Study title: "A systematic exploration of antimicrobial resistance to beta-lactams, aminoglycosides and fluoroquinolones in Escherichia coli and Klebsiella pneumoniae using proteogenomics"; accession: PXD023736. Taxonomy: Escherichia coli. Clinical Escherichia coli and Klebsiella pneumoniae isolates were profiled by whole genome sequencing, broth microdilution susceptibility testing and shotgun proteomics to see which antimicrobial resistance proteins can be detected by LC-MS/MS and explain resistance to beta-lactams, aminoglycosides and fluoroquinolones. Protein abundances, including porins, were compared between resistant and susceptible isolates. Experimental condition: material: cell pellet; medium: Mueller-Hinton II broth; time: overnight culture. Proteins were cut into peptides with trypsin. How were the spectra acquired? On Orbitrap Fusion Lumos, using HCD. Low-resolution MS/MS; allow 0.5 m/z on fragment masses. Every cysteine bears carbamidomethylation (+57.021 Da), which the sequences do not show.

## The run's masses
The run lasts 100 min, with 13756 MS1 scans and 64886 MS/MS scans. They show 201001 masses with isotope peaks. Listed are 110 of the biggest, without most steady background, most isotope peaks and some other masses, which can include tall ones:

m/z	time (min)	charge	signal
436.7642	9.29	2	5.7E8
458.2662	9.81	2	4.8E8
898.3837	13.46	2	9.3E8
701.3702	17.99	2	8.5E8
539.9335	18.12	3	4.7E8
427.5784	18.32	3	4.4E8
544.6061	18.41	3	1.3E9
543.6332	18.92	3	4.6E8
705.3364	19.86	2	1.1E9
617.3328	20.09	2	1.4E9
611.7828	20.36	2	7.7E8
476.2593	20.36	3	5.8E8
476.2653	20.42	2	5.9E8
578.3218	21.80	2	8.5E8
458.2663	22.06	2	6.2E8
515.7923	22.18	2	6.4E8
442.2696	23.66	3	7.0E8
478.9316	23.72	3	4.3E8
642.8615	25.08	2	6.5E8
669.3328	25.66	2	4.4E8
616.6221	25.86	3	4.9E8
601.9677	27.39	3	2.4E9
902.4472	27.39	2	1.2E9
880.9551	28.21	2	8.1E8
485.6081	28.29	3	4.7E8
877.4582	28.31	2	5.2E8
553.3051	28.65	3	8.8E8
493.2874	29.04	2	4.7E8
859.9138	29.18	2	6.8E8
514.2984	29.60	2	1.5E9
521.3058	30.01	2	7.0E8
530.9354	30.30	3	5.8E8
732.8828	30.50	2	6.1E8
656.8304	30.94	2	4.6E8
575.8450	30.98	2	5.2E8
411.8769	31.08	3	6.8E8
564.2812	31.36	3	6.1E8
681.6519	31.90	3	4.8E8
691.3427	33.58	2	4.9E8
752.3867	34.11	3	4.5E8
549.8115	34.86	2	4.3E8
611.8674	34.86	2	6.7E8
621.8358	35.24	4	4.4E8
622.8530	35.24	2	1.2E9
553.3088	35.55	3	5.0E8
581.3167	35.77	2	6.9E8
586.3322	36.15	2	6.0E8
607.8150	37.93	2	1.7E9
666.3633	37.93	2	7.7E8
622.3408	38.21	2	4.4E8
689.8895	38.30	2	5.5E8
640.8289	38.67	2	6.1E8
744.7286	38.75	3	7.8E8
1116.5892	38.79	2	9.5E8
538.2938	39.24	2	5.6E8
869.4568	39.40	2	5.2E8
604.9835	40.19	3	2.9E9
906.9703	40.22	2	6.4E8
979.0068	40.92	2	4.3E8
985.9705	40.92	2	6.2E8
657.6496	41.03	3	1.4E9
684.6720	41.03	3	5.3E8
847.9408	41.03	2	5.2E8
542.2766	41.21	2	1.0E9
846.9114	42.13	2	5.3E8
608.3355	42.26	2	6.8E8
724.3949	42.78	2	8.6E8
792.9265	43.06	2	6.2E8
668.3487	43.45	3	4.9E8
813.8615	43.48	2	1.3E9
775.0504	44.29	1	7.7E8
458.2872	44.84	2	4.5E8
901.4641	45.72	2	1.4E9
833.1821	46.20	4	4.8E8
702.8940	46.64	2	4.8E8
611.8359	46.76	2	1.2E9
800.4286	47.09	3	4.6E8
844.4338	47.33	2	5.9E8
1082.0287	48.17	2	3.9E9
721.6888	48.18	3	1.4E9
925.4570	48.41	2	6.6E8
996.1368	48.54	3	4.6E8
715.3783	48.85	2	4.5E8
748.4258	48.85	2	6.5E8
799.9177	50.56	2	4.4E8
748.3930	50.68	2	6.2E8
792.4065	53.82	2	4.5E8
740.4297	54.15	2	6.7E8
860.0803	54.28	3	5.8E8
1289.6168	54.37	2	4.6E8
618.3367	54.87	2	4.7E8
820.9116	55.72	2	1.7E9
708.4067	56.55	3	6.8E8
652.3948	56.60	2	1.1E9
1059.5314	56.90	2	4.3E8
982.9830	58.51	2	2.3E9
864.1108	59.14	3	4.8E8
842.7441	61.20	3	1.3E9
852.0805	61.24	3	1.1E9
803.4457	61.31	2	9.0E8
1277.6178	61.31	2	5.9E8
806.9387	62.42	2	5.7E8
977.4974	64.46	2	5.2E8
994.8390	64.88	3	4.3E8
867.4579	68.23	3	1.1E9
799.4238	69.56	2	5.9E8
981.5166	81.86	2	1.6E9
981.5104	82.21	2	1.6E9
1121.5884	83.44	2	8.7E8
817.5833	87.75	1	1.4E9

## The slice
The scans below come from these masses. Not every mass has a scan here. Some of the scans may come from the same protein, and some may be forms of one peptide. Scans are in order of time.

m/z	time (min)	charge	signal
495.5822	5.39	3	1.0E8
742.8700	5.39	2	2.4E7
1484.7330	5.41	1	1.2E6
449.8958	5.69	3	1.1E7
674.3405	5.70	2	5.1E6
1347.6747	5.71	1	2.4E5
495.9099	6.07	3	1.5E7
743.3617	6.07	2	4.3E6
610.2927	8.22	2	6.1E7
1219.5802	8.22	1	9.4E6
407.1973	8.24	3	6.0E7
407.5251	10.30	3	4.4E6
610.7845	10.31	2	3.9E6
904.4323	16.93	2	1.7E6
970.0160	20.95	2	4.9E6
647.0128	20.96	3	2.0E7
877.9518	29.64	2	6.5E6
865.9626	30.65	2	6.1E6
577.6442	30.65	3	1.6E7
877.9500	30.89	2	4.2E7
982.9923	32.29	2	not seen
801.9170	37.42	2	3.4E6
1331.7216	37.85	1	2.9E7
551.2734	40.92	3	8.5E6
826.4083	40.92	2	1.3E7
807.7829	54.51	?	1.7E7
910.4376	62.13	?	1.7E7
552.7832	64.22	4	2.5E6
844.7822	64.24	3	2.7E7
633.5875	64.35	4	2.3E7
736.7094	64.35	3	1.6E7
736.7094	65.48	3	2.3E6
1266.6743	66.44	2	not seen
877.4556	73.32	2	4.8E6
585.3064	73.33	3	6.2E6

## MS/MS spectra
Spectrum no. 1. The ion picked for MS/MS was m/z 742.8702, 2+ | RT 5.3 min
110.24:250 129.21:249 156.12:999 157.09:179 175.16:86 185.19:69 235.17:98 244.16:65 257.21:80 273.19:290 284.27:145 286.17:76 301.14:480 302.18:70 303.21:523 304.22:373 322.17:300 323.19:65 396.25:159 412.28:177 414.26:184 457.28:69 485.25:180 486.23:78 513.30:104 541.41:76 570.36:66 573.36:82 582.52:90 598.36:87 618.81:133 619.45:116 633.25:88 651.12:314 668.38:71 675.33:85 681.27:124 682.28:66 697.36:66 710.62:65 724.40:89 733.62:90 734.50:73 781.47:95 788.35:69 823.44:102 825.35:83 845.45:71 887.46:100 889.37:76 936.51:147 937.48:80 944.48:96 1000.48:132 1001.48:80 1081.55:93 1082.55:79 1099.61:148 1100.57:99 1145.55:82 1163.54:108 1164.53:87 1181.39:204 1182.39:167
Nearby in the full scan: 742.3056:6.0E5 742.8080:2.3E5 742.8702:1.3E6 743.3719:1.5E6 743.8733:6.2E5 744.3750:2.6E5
Peptide candidates:
1. SPHYIVM[Oxidation]NDKKH, probability 99%
Source protein: Glutamate/gamma-aminobutyrate antiporter (gadC, P58229)
Marked peaks: 156.12 -> y1, 651.12 -> y10++, 322.17 -> b3, 485.25 -> b4, 412.28 -> y3, 284.27 -> y2, 1000.48 -> y8, 1163.54 -> y9, 887.46 -> y7, 582.52 -> y9++, 1164.53 -> y9 13C, 598.36 -> b5, 1145.55 -> y9-H2O, 1001.48 -> y8 13C, 486.23 -> b4 13C, 457.28 -> a4, 185.19 -> b2, 788.35 -> y6, 697.36 -> b6, 570.36 -> a5

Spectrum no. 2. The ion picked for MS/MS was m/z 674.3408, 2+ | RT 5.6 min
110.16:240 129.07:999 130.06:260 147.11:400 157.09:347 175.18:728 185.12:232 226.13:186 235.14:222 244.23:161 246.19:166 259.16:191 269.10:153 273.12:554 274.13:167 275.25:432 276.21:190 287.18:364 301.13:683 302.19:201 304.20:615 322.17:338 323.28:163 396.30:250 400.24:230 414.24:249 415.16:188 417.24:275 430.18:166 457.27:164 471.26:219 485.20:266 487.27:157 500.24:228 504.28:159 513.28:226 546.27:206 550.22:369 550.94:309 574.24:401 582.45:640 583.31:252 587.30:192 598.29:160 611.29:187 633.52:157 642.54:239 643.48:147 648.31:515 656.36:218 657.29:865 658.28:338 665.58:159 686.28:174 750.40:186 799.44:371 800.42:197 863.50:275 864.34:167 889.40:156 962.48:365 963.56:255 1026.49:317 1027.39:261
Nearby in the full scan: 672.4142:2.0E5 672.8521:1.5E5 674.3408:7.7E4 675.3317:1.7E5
Against scan 1, this peptide measures about 137.06 Da lighter. Recurring here: that scan's b2, b3, b4 and b5. Shifted by that mass: scan 1's y2 to 147.11 (y1 here), y3 to 275.25 (y2 here), y7 to 750.40 (y6 here), y8 to 863.50 (y7 here), y9 to 1026.49 (y8 here).
Peptide candidates:
1. SPHYIVM[Oxidation]NDKK, probability 99%
Source protein: Glutamate/gamma-aminobutyrate antiporter (gadC, P58229)
Marked peaks: 129.07 -> y1-H2O, 582.45 -> y9++, 304.20 -> b3-H2O, 275.25 -> y2, 147.11 -> y1, 157.09 -> a2, 322.17 -> b3, 1026.49 -> y8, 863.50 -> y7, 485.20 -> b4, 1027.39 -> y8 13C, 110.16 -> Imm-H, 185.12 -> b2, 750.40 -> y6, 864.34 -> y7 13C, 457.27 -> a4, 598.29 -> b5, 504.28 -> y4, 665.58 -> precursor-H2O++, 487.27 -> y4-NH3

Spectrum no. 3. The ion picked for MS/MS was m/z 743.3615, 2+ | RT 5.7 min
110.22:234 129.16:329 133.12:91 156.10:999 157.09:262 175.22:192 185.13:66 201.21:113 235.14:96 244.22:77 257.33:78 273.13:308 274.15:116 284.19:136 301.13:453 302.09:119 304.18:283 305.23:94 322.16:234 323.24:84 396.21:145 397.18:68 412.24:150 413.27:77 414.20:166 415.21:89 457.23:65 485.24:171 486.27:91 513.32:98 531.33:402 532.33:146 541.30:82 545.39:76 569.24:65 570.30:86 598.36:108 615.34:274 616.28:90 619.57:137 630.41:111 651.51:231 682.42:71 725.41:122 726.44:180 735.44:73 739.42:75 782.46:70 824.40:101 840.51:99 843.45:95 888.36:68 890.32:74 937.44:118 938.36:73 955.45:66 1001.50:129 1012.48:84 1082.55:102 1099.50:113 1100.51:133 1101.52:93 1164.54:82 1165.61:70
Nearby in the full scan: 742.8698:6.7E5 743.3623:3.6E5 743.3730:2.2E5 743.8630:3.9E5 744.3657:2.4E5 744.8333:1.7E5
Against scan 1, this peptide measures about 0.98 Da heavier. The peaks in common include scan 1's b2, b3, b4, b5, y1, y2, y3 and y10++.
Peptide candidates:
1. SPHYIVM[Oxidation]N[Deamidated]DKKH, probability 85%
Source protein: Glutamate/gamma-aminobutyrate antiporter (gadC, P58229)
Marked peaks: 156.10 -> y1, 304.18 -> b3-H2O, 322.16 -> b3, 110.22 -> Imm-H, 651.51 -> y10++, 485.24 -> b4, 412.24 -> y3, 284.19 -> y2, 1001.50 -> y8, 598.36 -> b5, 570.30 -> a5, 1164.54 -> y9, 1165.61 -> y9 13C, 888.36 -> y7, 185.13 -> b2, 457.23 -> a4

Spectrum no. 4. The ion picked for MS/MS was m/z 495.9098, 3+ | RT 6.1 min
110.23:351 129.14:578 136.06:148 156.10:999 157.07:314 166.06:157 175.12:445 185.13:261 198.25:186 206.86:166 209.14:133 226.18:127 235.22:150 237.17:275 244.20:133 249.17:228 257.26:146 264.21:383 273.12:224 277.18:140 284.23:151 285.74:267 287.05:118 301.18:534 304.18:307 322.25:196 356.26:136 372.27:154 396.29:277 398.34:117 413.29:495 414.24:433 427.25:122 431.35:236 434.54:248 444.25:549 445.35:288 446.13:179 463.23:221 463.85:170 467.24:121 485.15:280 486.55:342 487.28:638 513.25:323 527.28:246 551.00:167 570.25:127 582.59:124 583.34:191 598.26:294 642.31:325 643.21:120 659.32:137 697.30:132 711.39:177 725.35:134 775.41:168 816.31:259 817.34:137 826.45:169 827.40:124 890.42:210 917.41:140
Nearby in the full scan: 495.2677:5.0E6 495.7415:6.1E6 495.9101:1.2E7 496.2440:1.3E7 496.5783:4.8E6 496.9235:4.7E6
The same neutral mass as scan 3, at another charge and at about the same time. The peaks in common include that scan's b2, b4, b5, y1 and y2.
Peptide candidates:
1. SPHYIVM[Oxidation]N[Deamidated]DKKH, probability 95%
Source protein: Glutamate/gamma-aminobutyrate antiporter (gadC, P58229)
Marked peaks: 156.10 -> y1, 444.25 -> b11+++ or y7++, 264.21 -> y4++ or y6+++, 110.23 -> Imm-H, 642.31 -> y5, 598.26 -> b5, 485.15 -> b4, 185.13 -> b2, 527.28 -> y4, 206.86 -> y3++, 284.23 -> y2, 136.06 -> Imm-Y, 697.30 -> b6, 570.25 -> a5, 467.24 -> b4-H2O or y11+++, 643.21 -> y5 13C

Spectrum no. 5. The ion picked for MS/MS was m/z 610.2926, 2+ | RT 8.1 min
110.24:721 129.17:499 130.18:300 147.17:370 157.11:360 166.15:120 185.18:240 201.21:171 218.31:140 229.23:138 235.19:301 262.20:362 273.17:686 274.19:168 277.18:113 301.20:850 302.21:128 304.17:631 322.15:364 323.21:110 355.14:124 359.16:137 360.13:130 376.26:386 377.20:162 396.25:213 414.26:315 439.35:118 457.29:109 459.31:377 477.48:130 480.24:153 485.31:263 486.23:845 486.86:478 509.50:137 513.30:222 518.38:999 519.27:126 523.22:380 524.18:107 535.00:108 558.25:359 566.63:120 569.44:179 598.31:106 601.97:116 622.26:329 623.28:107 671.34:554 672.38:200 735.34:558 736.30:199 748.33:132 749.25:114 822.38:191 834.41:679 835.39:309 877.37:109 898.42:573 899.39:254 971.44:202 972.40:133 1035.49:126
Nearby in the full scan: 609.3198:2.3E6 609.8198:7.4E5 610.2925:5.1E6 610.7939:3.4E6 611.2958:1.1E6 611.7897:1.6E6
Relative to scan 2, this peptide measures about 128.10 Da lighter. The peaks in common include that scan's b2, b3, b4, b5 and y1. Moved by the same mass, divided by the ion's charge: scan 2's y4 to 376.26 (y3 here), y6 to 622.26 (y5 here), y7 to 735.34 (y6 here), y8 to 898.42 (y7 here), y9++ to 518.38 (y8++ here).
Peptide candidates:
1. SPHYIVM[Oxidation]NDK, probability 99%
Source protein: Glutamate/gamma-aminobutyrate antiporter (gadC, P58229)
Marked peaks: 518.38 -> y8++, 110.24 -> Imm-H, 304.17 -> b3-H2O, 898.42 -> y7, 735.34 -> y6, 129.17 -> y1-H2O, 376.26 -> y3, 523.22 -> y4, 147.17 -> y1, 322.15 -> b3, 262.20 -> y2, 157.11 -> a2, 622.26 -> y5, 485.31 -> b4, 899.39 -> y7 13C, 185.18 -> b2, 736.30 -> y6 13C, 359.16 -> y3-NH3 or y6-H2O++, 1035.49 -> y8, 457.29 -> a4, 623.28 -> y5 13C, 524.18 -> y4 13C, 598.31 -> b5

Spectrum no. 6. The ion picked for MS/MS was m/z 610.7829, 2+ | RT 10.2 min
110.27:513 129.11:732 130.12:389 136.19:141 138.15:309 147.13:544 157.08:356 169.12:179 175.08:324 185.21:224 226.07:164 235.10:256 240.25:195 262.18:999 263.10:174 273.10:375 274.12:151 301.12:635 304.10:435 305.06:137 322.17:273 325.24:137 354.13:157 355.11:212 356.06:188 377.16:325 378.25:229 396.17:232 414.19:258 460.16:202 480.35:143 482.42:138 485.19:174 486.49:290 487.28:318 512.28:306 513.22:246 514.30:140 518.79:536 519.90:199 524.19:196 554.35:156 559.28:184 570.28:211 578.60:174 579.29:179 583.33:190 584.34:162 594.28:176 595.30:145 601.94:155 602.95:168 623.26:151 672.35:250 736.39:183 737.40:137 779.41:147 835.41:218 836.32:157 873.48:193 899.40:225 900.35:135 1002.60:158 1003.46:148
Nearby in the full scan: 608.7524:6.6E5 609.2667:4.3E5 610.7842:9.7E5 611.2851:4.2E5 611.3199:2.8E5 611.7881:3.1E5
Against scan 5, this peptide measures about 0.98 Da heavier. Shared peaks include that scan's b2, b3, b4, y1, y2 and y8++.
Peptide candidates:
1. SPHYIVM[Oxidation]N[Deamidated]DK, probability 98%
Source protein: Glutamate/gamma-aminobutyrate antiporter (gadC, P58229)
Marked peaks: 262.18 -> y2, 129.11 -> y1-H2O, 147.13 -> y1, 518.79 -> y8++, 110.27 -> Imm-H, 304.10 -> b3-H2O, 157.08 -> a2, 377.16 -> y3, 322.17 -> b3, 899.40 -> y7, 185.21 -> b2, 570.28 -> a5, 524.19 -> y4, 736.39 -> y6, 485.19 -> b4, 601.94 -> precursor-H2O++, 623.26 -> y5, 136.19 -> Imm-Y, 900.35 -> y7 13C

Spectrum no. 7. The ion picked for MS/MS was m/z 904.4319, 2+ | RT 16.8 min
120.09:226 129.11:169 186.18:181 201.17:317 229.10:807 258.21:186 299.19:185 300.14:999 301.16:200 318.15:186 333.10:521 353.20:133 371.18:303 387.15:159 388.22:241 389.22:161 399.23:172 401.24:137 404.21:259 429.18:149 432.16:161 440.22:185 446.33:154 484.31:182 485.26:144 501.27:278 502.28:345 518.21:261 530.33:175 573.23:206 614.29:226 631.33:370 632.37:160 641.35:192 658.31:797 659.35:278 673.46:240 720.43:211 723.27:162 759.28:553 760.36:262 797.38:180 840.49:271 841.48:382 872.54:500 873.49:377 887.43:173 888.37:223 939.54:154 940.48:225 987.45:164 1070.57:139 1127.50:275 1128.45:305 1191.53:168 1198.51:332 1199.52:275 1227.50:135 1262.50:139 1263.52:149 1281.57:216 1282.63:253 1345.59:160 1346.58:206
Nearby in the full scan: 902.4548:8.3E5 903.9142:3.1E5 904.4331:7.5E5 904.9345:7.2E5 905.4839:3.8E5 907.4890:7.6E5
Peptide candidates:
1. VEAVM[Oxidation]AGM[Oxidation]DITPEREK, probability 99%
Source protein: Putative ABC transporter arginine-binding protein 2 (artI, P30859)
Marked peaks: 300.14 -> b3, 229.10 -> b2, 658.31 -> y5, 759.28 -> y6, 872.54 -> y7, 201.17 -> a2, 371.18 -> a4, 659.35 -> y5 13C, 760.36 -> y6 13C, 518.21 -> a5, 641.35 -> y5-NH3, 258.21 -> y2-H2O, 399.23 -> b4, 129.11 -> y1-H2O, 1191.53 -> y10, 987.45 -> y8, 432.16 -> y3, 1262.50 -> y11

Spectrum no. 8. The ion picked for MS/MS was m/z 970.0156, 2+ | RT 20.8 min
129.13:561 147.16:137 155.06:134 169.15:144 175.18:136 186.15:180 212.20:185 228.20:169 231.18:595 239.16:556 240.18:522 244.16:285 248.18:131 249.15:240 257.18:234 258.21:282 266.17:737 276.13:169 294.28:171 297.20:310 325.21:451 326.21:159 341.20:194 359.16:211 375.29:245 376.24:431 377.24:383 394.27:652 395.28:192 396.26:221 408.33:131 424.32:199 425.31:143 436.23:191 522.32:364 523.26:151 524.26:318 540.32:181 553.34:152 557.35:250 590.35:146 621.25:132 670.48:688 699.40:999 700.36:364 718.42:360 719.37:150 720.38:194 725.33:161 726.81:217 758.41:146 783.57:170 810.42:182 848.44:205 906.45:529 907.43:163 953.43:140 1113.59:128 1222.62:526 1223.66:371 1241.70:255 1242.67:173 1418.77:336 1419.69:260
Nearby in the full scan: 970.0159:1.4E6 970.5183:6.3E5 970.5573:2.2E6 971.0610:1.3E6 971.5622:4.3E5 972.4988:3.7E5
Peptide candidates:
1. GKANTGVTLEPINSQNAPK, probability 90%
Source protein: Glutamate/gamma-aminobutyrate antiporter (gadC, P58229)
Marked peaks: 129.13 -> y1-H2O, 239.16 -> b3-H2O, 297.20 -> y3-H2O, 244.16 -> y2, 557.35 -> y5, 257.18 -> b3, 848.44 -> b17++, 540.32 -> y5-NH3 or y10-H2O++, 186.15 -> b2, 758.41 -> y7, 169.15 -> b2-NH3, 953.43 -> b10-H2O, 147.16 -> y1

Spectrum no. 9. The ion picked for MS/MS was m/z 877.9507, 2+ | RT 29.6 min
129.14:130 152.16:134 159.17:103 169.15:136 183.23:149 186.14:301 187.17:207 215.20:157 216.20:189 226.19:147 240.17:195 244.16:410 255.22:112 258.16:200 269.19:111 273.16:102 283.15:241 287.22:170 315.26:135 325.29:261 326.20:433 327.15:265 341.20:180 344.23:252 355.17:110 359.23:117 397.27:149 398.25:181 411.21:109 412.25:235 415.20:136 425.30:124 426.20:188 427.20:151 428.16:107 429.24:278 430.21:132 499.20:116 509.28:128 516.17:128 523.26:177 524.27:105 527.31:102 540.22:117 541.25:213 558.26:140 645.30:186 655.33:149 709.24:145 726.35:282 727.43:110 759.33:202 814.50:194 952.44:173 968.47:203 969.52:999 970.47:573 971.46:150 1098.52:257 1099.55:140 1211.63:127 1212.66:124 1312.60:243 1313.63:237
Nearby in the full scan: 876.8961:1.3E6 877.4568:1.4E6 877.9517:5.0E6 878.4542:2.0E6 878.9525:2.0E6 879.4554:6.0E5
Peptide candidates:
1. ANTGVTLEPINSQ[Deamidated]NAPK, probability 65%
2. ANTGVTLEPINSQN[Deamidated]APK, probability 30%
Source protein: Glutamate/gamma-aminobutyrate antiporter (gadC, P58229)
Marked peaks (best match): 969.52 -> y9, 970.47 -> y9 13C, 326.20 -> b4-H2O, 244.16 -> y2, 186.14 -> b2, 429.24 -> y4, 1098.52 -> y10, 344.23 -> b4, 1312.60 -> y12, 1313.63 -> y12 13C, 412.25 -> y4-NH3, 541.25 -> y5-NH3, 759.33 -> y7, 426.20 -> b5-NH3, 645.30 -> y6, 952.44 -> y9-NH3, 287.22 -> b3, 226.19 -> y2-H2O, 1099.55 -> y10 13C, 558.26 -> y5, 415.20 -> a5, 169.15 -> b2-NH3, 315.26 -> y3, 129.14 -> y1-H2O, 516.17 -> a6, 1211.63 -> y11, 425.30 -> b5-H2O, 540.22 -> y5-H2O, 269.19 -> b3-H2O, 411.21 -> y4-H2O, 527.31 -> b6-NH3

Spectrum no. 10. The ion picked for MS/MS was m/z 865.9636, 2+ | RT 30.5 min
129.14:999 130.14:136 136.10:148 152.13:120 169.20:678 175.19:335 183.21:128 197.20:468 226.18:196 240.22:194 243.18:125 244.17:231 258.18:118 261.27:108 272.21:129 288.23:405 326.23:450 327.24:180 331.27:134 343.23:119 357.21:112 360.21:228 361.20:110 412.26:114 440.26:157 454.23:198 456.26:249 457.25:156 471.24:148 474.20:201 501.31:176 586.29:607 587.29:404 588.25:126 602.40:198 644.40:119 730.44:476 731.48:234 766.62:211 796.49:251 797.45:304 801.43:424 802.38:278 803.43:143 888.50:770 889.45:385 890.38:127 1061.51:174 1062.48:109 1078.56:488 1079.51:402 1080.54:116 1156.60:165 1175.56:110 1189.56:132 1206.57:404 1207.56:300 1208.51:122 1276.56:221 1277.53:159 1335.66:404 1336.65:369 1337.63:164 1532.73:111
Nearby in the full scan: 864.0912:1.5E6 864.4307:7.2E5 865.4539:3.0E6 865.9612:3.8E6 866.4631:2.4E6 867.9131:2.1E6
Peptide candidates:
1. KAPVEQW[Trp->Kynurenin]SAGATGLGVR, probability 90%
Source protein: Peptidase B (pepB, P58473)
Marked peaks: 888.50 -> y10, 1078.56 -> y11, 730.44 -> y8, 801.43 -> y9, 1206.57 -> y12, 1335.66 -> y13, 1079.51 -> y11 13C, 889.45 -> y10 13C, 1336.65 -> y13 13C, 175.19 -> y1, 1207.56 -> y12 13C, 802.38 -> y9 13C, 731.48 -> y8 13C, 766.62 -> y15++, 602.40 -> y6, 501.31 -> y5, 1061.51 -> y11-NH3, 331.27 -> y3, 1189.56 -> y12-NH3, 183.21 -> b2-NH3, 644.40 -> b13++, 1062.48 -> y11-NH3 13C

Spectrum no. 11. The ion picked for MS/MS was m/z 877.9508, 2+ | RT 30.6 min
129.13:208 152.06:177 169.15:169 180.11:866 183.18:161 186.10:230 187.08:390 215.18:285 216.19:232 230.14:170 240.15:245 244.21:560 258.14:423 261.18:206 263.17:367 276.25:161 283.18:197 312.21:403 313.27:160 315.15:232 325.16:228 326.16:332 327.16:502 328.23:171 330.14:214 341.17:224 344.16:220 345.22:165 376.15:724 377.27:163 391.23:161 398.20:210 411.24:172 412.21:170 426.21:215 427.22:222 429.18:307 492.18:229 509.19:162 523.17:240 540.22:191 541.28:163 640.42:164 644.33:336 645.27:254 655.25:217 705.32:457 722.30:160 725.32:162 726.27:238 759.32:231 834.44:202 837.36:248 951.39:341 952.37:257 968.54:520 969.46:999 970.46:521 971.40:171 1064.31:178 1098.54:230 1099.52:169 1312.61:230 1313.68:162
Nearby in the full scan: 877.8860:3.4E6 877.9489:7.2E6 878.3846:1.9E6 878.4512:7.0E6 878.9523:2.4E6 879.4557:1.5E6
Peptide candidates:
1. ANTGVTLEPIN[Deamidated]SQNAPK, probability 50%
2. ANTGVTLEPINSQ[Deamidated]NAPK, probability 45%
Source protein: Glutamate/gamma-aminobutyrate antiporter (gadC, P58229)
Marked peaks (best match): 969.46 -> y9, 244.21 -> y2, 970.46 -> y9 13C, 327.16 -> b4-NH3, 644.33 -> y6, 326.16 -> b4-H2O, 429.18 -> y4, 315.15 -> y3, 759.32 -> y7, 186.10 -> b2, 1312.61 -> y12, 1098.54 -> y10, 344.16 -> b4, 426.21 -> b5-NH3, 129.13 -> y1-H2O, 540.22 -> y5-NH3, 411.24 -> y4-H2O, 1099.52 -> y10 13C, 169.15 -> b2-NH3, 640.42 -> b7-NH3, 1313.68 -> y12 13C

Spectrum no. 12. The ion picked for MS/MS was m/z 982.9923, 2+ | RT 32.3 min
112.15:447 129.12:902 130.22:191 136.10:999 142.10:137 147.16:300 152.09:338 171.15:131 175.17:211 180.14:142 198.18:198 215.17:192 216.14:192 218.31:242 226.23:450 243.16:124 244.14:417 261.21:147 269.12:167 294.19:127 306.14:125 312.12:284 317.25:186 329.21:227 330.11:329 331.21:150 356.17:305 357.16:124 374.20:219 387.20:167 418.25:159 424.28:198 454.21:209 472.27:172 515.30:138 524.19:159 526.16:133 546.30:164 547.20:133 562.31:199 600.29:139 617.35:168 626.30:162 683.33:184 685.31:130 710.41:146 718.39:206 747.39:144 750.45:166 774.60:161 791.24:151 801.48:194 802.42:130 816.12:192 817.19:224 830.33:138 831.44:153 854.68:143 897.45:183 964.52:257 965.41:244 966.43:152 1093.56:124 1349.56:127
Peptide candidates:
1. [Acetyl]-VDKSQETTHFGFQTVAK, probability 80%
2. VDK[Acetyl]SQETTHFGFQTVAK, probability 15%
Source protein: Ubiquinone/menaquinone biosynthesis C-methyltransferase UbiE (ubiE, P0A888)
Marked peaks (best match): 129.12 -> y1-H2O, 147.16 -> y1, 218.31 -> y2, 454.21 -> b4-H2O, 317.25 -> y3, 683.33 -> y12++, 897.45 -> y8, 472.27 -> b4, 750.45 -> y7, 546.30 -> y5, 774.60 -> b13++, 418.25 -> y4, 791.24 -> y14++, 747.39 -> y13++, 600.29 -> b5, 830.33 -> b7, 142.10 -> b1

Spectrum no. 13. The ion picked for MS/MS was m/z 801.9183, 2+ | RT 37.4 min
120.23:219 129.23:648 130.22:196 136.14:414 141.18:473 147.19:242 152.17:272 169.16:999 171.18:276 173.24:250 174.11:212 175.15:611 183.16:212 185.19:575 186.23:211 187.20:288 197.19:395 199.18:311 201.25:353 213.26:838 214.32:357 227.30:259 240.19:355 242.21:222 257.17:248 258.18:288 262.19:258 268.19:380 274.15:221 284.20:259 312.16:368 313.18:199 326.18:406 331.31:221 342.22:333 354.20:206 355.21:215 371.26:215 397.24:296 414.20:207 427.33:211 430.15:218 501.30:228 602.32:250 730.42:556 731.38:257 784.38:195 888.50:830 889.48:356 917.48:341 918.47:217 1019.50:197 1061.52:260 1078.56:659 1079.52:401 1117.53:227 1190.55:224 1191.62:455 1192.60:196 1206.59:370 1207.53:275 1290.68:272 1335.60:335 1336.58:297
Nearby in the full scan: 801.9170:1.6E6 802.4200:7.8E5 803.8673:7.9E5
Relative to scan 10, this peptide measures about 128.09 Da lighter. Shared peaks include scan 10's y3, y5, y6, y8, y10, y11, y12 and y13.
Peptide candidates:
1. APVEQW[Trp->Kynurenin]SAGATGLGVR, probability 90%
Source protein: Peptidase B (pepB, P58473)
Marked peaks: 169.16 -> b2, 888.50 -> y10, 1078.56 -> y11, 175.15 -> y1, 730.42 -> y8, 141.18 -> a2, 1079.52 -> y11 13C, 268.19 -> b3, 1206.59 -> y12, 889.48 -> y10 13C, 240.19 -> a3, 1335.60 -> y13, 1336.58 -> y13 13C, 397.24 -> b4, 1207.53 -> y12 13C, 1061.52 -> y11-NH3, 731.38 -> y8 13C, 602.32 -> y6, 257.17 -> y2-NH3, 501.30 -> y5, 331.31 -> y3, 274.15 -> y2, 427.33 -> y4-NH3, 784.38 -> b7-H2O

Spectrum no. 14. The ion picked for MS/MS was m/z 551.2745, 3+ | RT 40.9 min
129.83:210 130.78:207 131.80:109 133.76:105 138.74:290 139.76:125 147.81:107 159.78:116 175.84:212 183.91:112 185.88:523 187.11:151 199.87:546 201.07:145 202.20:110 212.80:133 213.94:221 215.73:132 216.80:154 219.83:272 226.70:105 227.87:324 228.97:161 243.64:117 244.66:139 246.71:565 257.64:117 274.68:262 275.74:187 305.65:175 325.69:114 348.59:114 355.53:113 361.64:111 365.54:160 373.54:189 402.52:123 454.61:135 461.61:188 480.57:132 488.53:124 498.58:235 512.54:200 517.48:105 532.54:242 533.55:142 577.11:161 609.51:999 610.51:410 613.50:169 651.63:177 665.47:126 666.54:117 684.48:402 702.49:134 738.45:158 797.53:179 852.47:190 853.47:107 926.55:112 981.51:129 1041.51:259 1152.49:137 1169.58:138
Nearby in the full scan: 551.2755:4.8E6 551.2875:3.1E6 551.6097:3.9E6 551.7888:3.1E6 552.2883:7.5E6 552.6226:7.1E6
Peptide candidates:
1. LLASASQENEPFW[Trp->Kynurenin]R, probability 40%
Source protein: Peptidase B (pepB, P58473), if the peptide is right
Marked peaks: 609.51 -> y4, 610.51 -> y4 13C, 512.54 -> y3, 852.47 -> y6, 738.45 -> y5, 981.51 -> y7, 853.47 -> y6 13C

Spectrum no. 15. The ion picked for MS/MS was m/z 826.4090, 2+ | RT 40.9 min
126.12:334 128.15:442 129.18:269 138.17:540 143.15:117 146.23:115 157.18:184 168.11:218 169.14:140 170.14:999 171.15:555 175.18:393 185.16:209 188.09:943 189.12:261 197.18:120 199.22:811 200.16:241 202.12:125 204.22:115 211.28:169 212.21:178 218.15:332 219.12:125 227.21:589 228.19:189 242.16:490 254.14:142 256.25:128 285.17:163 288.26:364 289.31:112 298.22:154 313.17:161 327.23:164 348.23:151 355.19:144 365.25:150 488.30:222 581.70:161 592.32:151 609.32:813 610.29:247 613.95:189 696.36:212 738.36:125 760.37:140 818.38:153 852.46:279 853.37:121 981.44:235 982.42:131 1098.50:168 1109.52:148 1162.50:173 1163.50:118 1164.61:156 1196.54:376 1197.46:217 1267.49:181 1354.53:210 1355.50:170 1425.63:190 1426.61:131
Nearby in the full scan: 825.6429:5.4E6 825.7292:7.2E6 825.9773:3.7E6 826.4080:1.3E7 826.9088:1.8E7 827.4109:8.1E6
Peptide candidates:
1. LLASASQENEPFW[Trp->Kynurenin]R, probability 90%
Source protein: Peptidase B (pepB, P58473)
Marked peaks: 609.32 -> y4, 199.22 -> a2, 227.21 -> b2, 175.18 -> y1, 1196.54 -> y9, 852.46 -> y6, 610.29 -> y4 13C, 981.44 -> y7, 1197.46 -> y9 13C, 1354.53 -> y11, 1425.63 -> y12, 157.18 -> y1-H2O, 1267.49 -> y10, 1355.50 -> y11 13C, 298.22 -> b3, 348.23 -> y2-NH3, 592.32 -> y4-NH3, 365.25 -> y2, 1109.52 -> y8, 982.42 -> y7 13C, 1426.61 -> y12 13C, 738.36 -> y5, 853.37 -> y6 13C

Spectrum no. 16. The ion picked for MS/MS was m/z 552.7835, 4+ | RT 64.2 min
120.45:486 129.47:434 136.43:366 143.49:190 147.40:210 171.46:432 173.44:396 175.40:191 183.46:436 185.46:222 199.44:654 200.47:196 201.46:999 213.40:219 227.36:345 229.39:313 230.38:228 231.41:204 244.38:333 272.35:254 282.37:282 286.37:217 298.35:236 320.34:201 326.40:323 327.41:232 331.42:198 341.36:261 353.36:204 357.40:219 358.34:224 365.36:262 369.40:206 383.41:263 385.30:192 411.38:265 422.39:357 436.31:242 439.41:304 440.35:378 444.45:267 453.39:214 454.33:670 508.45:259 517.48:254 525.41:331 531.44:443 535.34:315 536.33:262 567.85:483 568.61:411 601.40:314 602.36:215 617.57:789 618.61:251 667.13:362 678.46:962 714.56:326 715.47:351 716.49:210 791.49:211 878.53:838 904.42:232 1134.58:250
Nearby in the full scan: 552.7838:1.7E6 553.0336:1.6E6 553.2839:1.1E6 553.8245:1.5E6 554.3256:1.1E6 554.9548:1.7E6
Peptide candidates:
1. IDGVFGDTAVVTEW[Trp->Kynurenin]LKDNPK, probability 90%
Source protein: Putative ABC transporter arginine-binding protein 2 (artI, P30859)
Marked peaks: 617.57 -> y10++, 567.85 -> y9++, 667.13 -> y11++, 244.38 -> y2, 714.56 -> y6, 601.40 -> y5, 517.48 -> y8++, 1134.58 -> y9, 904.42 -> y7, 358.34 -> y3, 385.30 -> b4

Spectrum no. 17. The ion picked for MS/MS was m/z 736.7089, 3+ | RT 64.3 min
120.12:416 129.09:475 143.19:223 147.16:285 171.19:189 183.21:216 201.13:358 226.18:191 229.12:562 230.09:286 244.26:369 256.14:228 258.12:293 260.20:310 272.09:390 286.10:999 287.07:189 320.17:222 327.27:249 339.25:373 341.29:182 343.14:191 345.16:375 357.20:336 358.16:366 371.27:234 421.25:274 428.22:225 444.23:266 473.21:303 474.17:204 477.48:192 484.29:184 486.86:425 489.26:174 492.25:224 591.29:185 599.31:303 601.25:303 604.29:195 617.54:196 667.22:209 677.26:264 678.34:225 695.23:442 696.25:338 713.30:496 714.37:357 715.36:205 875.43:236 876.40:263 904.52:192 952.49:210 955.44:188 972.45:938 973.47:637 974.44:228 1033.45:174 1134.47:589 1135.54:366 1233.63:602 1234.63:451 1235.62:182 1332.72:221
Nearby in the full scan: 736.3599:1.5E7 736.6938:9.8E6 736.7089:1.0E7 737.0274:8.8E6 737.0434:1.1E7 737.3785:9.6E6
Same neutral mass as scan 16, in a different charge state and at about the same time. Recurring here: that scan's y2, y3, y5, y6, y7, y9, y10++ and y11++.
Peptide candidates:
1. IDGVFGDTAVVTEW[Trp->Kynurenin]LKDNPK, probability 90%
Source protein: Putative ABC transporter arginine-binding protein 2 (artI, P30859)
Marked peaks: 286.10 -> b3, 1233.63 -> y10, 1134.47 -> y9, 229.12 -> b2, 129.09 -> y1-H2O, 1234.63 -> y10 13C, 120.12 -> Imm-F, 244.26 -> y2, 1135.54 -> y9 13C, 358.16 -> y3, 201.13 -> a2, 714.37 -> y6, 473.21 -> y4, 601.25 -> y5, 258.12 -> a3, 147.16 -> y1, 876.40 -> b9, 1332.72 -> y11, 667.22 -> y11++, 715.36 -> y6 13C, 617.54 -> y10++, 904.52 -> y7, 226.18 -> y2-H2O, 1033.45 -> y8

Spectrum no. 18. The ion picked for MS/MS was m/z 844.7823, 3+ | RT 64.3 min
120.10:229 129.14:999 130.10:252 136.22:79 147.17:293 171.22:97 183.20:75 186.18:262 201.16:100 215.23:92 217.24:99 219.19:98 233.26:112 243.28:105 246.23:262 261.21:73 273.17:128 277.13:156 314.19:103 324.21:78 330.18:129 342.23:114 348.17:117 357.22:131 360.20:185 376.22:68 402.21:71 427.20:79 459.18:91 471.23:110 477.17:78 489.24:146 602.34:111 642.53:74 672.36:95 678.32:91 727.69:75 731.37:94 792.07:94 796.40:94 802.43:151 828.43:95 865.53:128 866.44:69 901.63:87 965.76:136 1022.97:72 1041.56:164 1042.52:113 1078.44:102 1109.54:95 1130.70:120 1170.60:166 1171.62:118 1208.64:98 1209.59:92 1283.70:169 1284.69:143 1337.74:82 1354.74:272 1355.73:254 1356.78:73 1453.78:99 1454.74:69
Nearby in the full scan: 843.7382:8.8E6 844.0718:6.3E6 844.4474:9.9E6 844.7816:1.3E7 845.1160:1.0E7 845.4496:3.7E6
Peptide candidates:
1. SGKSELEAFEVALENVRPTVEVK selected as M+1, probability 60%
2. SGKSELEAFEVALEN[Deamidated]VRPTVEVK, probability 20%
Source protein: Small ribosomal subunit protein uS7 (rpsG, P66607), if the peptide is right
Marked peaks (best match): 129.14 -> y1-H2O, 147.17 -> y1, 1354.74 -> y12, 246.23 -> y2, 1355.73 -> y12 13C, 120.10 -> Imm-F, 360.20 -> b4, 1283.70 -> y11, 1170.60 -> y10, 1041.56 -> y9, 802.43 -> b8, 489.24 -> b5, 1284.69 -> y11 13C, 965.76 -> y17++, 357.22 -> y3-H2O, 273.17 -> b3, 865.53 -> y15++, 1171.62 -> y10 13C, 342.23 -> b4-H2O, 1042.52 -> y9 13C, 602.34 -> b6, 471.23 -> b5-H2O, 1078.44 -> b10, 1453.78 -> y13, 672.36 -> y6, 828.43 -> y7, 792.07 -> y14++, 731.37 -> b7, 678.32 -> y12++, 1337.74 -> y12-NH3, 727.69 -> y13++, 642.53 -> y11++, 1454.74 -> y13 13C

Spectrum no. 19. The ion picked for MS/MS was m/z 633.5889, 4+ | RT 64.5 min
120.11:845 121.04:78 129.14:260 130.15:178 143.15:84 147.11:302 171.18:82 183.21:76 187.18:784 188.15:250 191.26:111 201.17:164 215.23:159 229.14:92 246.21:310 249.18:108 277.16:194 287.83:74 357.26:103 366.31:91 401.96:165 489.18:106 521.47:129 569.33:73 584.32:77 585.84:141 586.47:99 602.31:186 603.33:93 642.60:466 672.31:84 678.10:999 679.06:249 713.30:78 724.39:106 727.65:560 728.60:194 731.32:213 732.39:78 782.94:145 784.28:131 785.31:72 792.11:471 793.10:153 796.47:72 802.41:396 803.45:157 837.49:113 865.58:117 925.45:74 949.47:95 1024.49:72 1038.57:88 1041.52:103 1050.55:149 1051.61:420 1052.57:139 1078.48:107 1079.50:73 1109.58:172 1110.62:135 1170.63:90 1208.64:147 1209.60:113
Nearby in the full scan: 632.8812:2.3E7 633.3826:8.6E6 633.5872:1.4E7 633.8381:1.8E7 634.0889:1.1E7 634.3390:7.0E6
Peptide candidates:
1. SGKSELEAFEVALENVRPTVEVK, probability 99%
Source protein: Small ribosomal subunit protein uS7 (rpsG, P66607)
Marked peaks: 678.10 -> y12++, 120.11 -> Imm-F, 727.65 -> y13++, 792.11 -> y14++, 642.60 -> y11++, 802.41 -> b8, 246.21 -> y2, 147.11 -> y1, 129.14 -> y1-H2O, 731.32 -> b7, 602.31 -> b6, 401.96 -> b8++, 803.45 -> b8 13C, 1050.55 -> a10, 782.94 -> y14-H2O++, 585.84 -> y10++, 521.47 -> y9++, 865.58 -> y15++, 1078.48 -> b10, 489.18 -> b5, 1041.52 -> y9, 357.26 -> y3-H2O, 949.47 -> b9, 603.33 -> b6 13C, 229.14 -> y2-NH3, 366.31 -> b7++, 1170.63 -> y10, 672.31 -> y6, 713.30 -> b7-H2O, 732.39 -> b7 13C, 584.32 -> b6-H2O, 1079.50 -> b10 13C, 796.47 -> y21+++, 1024.49 -> y9-NH3

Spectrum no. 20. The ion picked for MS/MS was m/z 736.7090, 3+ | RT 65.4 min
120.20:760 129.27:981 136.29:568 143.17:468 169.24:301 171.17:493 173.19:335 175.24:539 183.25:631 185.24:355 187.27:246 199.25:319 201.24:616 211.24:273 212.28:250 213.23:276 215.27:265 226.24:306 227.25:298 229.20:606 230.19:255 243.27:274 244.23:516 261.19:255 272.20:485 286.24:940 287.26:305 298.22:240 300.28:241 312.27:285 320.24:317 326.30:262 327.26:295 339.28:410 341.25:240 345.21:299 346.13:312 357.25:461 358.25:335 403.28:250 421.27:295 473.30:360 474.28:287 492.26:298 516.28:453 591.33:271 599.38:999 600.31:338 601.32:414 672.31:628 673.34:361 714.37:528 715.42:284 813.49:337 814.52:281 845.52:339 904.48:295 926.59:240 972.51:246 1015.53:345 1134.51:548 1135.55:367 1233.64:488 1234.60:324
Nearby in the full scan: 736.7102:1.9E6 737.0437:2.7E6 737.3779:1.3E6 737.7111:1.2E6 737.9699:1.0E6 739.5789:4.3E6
Same neutral mass as scan 16, at another charge. The peaks in common include that scan's y2, y3, y5, y6, y7 and y9.
Peptide candidates:
1. IDGVFGDTAVVTEW[Trp->Kynurenin]LKDNPK, probability 90%
Source protein: Putative ABC transporter arginine-binding protein 2 (artI, P30859)
Marked peaks: 286.24 -> b3, 120.20 -> Imm-F, 201.24 -> a2, 229.20 -> b2, 1134.51 -> y9, 714.37 -> y6, 244.23 -> y2, 1233.64 -> y10, 601.32 -> y5, 1135.55 -> y9 13C, 473.30 -> y4, 358.25 -> y3, 1234.60 -> y10 13C, 904.48 -> y7, 715.42 -> y6 13C, 403.28 -> b8++, 341.25 -> y3-NH3

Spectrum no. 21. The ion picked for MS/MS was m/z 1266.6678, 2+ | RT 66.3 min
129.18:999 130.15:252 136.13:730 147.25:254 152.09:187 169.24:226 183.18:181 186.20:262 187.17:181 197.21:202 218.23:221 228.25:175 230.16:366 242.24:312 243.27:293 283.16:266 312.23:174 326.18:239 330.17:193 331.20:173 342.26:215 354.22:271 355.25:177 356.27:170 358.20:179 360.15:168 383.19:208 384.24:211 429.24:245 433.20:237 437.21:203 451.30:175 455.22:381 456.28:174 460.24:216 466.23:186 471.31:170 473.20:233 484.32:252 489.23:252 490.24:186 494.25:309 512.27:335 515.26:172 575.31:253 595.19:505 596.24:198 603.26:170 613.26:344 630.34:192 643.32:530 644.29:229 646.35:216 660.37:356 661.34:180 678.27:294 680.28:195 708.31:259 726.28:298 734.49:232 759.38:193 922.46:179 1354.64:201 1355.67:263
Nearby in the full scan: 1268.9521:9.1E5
Peptide candidates: unassigned

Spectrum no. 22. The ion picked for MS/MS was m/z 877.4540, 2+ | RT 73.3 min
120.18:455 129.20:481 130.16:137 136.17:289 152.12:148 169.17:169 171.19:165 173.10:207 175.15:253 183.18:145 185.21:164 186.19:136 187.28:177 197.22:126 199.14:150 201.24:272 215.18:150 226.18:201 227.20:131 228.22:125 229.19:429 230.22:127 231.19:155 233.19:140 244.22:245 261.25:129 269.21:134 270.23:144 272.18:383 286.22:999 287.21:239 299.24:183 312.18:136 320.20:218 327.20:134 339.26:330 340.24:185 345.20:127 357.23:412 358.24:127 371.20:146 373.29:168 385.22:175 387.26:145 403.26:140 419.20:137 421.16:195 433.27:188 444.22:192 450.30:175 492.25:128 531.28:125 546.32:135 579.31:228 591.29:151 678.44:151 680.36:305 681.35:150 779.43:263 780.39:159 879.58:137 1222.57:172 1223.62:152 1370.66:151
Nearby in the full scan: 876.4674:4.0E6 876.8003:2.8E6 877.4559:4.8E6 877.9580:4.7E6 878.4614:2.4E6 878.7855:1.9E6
Against scan 17, the neutral mass is about 454.21 Da lighter. Recurring here: that scan's b2 and b3. Moved by the same mass: scan 17's y7 to 450.30 (y3 here), y8 to 579.31 (y4 here), y9 to 680.36 (y5 here), y10 to 779.43 (y6 here).
Peptide candidates:
1. IDGVFGDTAVVTEW[Trp->Kynurenin]LK, probability 85%
Source protein: Putative ABC transporter arginine-binding protein 2 (artI, P30859)
Marked peaks: 286.22 -> b3, 129.20 -> y1-H2O, 120.18 -> Imm-F, 229.19 -> b2, 357.23 -> a4, 680.36 -> y5, 201.24 -> a2, 779.43 -> y6, 579.31 -> y4, 433.27 -> y3-NH3, 450.30 -> y3, 385.22 -> b4, 1222.57 -> y11, 780.39 -> y6 13C, 1223.62 -> y11 13C, 681.35 -> y5 13C

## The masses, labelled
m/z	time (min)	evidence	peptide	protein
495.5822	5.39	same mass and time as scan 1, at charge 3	SPHYIVM[Oxidation]NDKKH	gadC
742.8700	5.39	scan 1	SPHYIVM[Oxidation]NDKKH	gadC
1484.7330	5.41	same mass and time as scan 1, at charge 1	SPHYIVM[Oxidation]NDKKH	gadC
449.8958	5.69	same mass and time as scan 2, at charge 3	SPHYIVM[Oxidation]NDKK	gadC
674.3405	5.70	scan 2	SPHYIVM[Oxidation]NDKK	gadC
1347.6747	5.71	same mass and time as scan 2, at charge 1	SPHYIVM[Oxidation]NDKK	gadC
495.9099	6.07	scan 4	SPHYIVM[Oxidation]N[Deamidated]DKKH	gadC
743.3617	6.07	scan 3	SPHYIVM[Oxidation]N[Deamidated]DKKH	gadC
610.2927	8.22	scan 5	SPHYIVM[Oxidation]NDK	gadC
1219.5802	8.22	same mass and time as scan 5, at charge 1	SPHYIVM[Oxidation]NDK	gadC
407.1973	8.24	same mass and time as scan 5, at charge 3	SPHYIVM[Oxidation]NDK	gadC
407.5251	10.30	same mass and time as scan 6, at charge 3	SPHYIVM[Oxidation]N[Deamidated]DK	gadC
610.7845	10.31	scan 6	SPHYIVM[Oxidation]N[Deamidated]DK	gadC
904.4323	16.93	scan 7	VEAVM[Oxidation]AGM[Oxidation]DITPEREK	artI
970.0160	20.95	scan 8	GKANTGVTLEPINSQNAPK	gadC
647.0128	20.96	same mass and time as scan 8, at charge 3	GKANTGVTLEPINSQNAPK	gadC
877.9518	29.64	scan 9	ANTGVTLEPINSQ[Deamidated]NAPK (site uncertain)	gadC
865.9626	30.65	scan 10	KAPVEQW[Trp->Kynurenin]SAGATGLGVR	pepB
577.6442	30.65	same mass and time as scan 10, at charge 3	KAPVEQW[Trp->Kynurenin]SAGATGLGVR	pepB
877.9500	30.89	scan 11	ANTGVTLEPIN[Deamidated]SQNAPK (site uncertain)	gadC
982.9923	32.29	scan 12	[Acetyl]-VDKSQETTHFGFQTVAK (site uncertain)	ubiE
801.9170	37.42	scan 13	APVEQW[Trp->Kynurenin]SAGATGLGVR	pepB
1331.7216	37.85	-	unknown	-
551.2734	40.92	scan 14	LLASASQENEPFW[Trp->Kynurenin]R (only a guess)	pepB, if the peptide is right
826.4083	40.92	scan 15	LLASASQENEPFW[Trp->Kynurenin]R	pepB
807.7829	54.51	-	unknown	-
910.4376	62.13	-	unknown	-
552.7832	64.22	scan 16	IDGVFGDTAVVTEW[Trp->Kynurenin]LKDNPK	artI
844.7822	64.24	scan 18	SGKSELEAFEVALENVRPTVEVK selected as M+1 (uncertain)	rpsG, if the peptide is right
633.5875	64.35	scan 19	SGKSELEAFEVALENVRPTVEVK	rpsG
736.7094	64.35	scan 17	IDGVFGDTAVVTEW[Trp->Kynurenin]LKDNPK	artI
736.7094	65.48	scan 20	IDGVFGDTAVVTEW[Trp->Kynurenin]LKDNPK	artI
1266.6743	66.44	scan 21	unknown	-
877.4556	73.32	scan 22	IDGVFGDTAVVTEW[Trp->Kynurenin]LK	artI
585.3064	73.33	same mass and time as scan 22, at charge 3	IDGVFGDTAVVTEW[Trp->Kynurenin]LK	artI

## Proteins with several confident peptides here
- Scans 1, 2, 3, 4, 5, 6, 8, 9 and 11: 5 peptides of Glutamate/gamma-aminobutyrate antiporter (gadC, P58229). These scans cover residues 471-489 and 500-511 of its 511 residues.
- Scans 7, 16, 17, 20 and 22: 3 peptides of Putative ABC transporter arginine-binding protein 2 (artI, P30859). These scans cover residues 81-96 and 168-187 of its 243 residues.
- Scans 10, 13 and 15: 3 peptides of Peptidase B (pepB, P58473). These scans cover residues 331-344 and 403-419 of its 427 residues. Scan 14 may belong here too.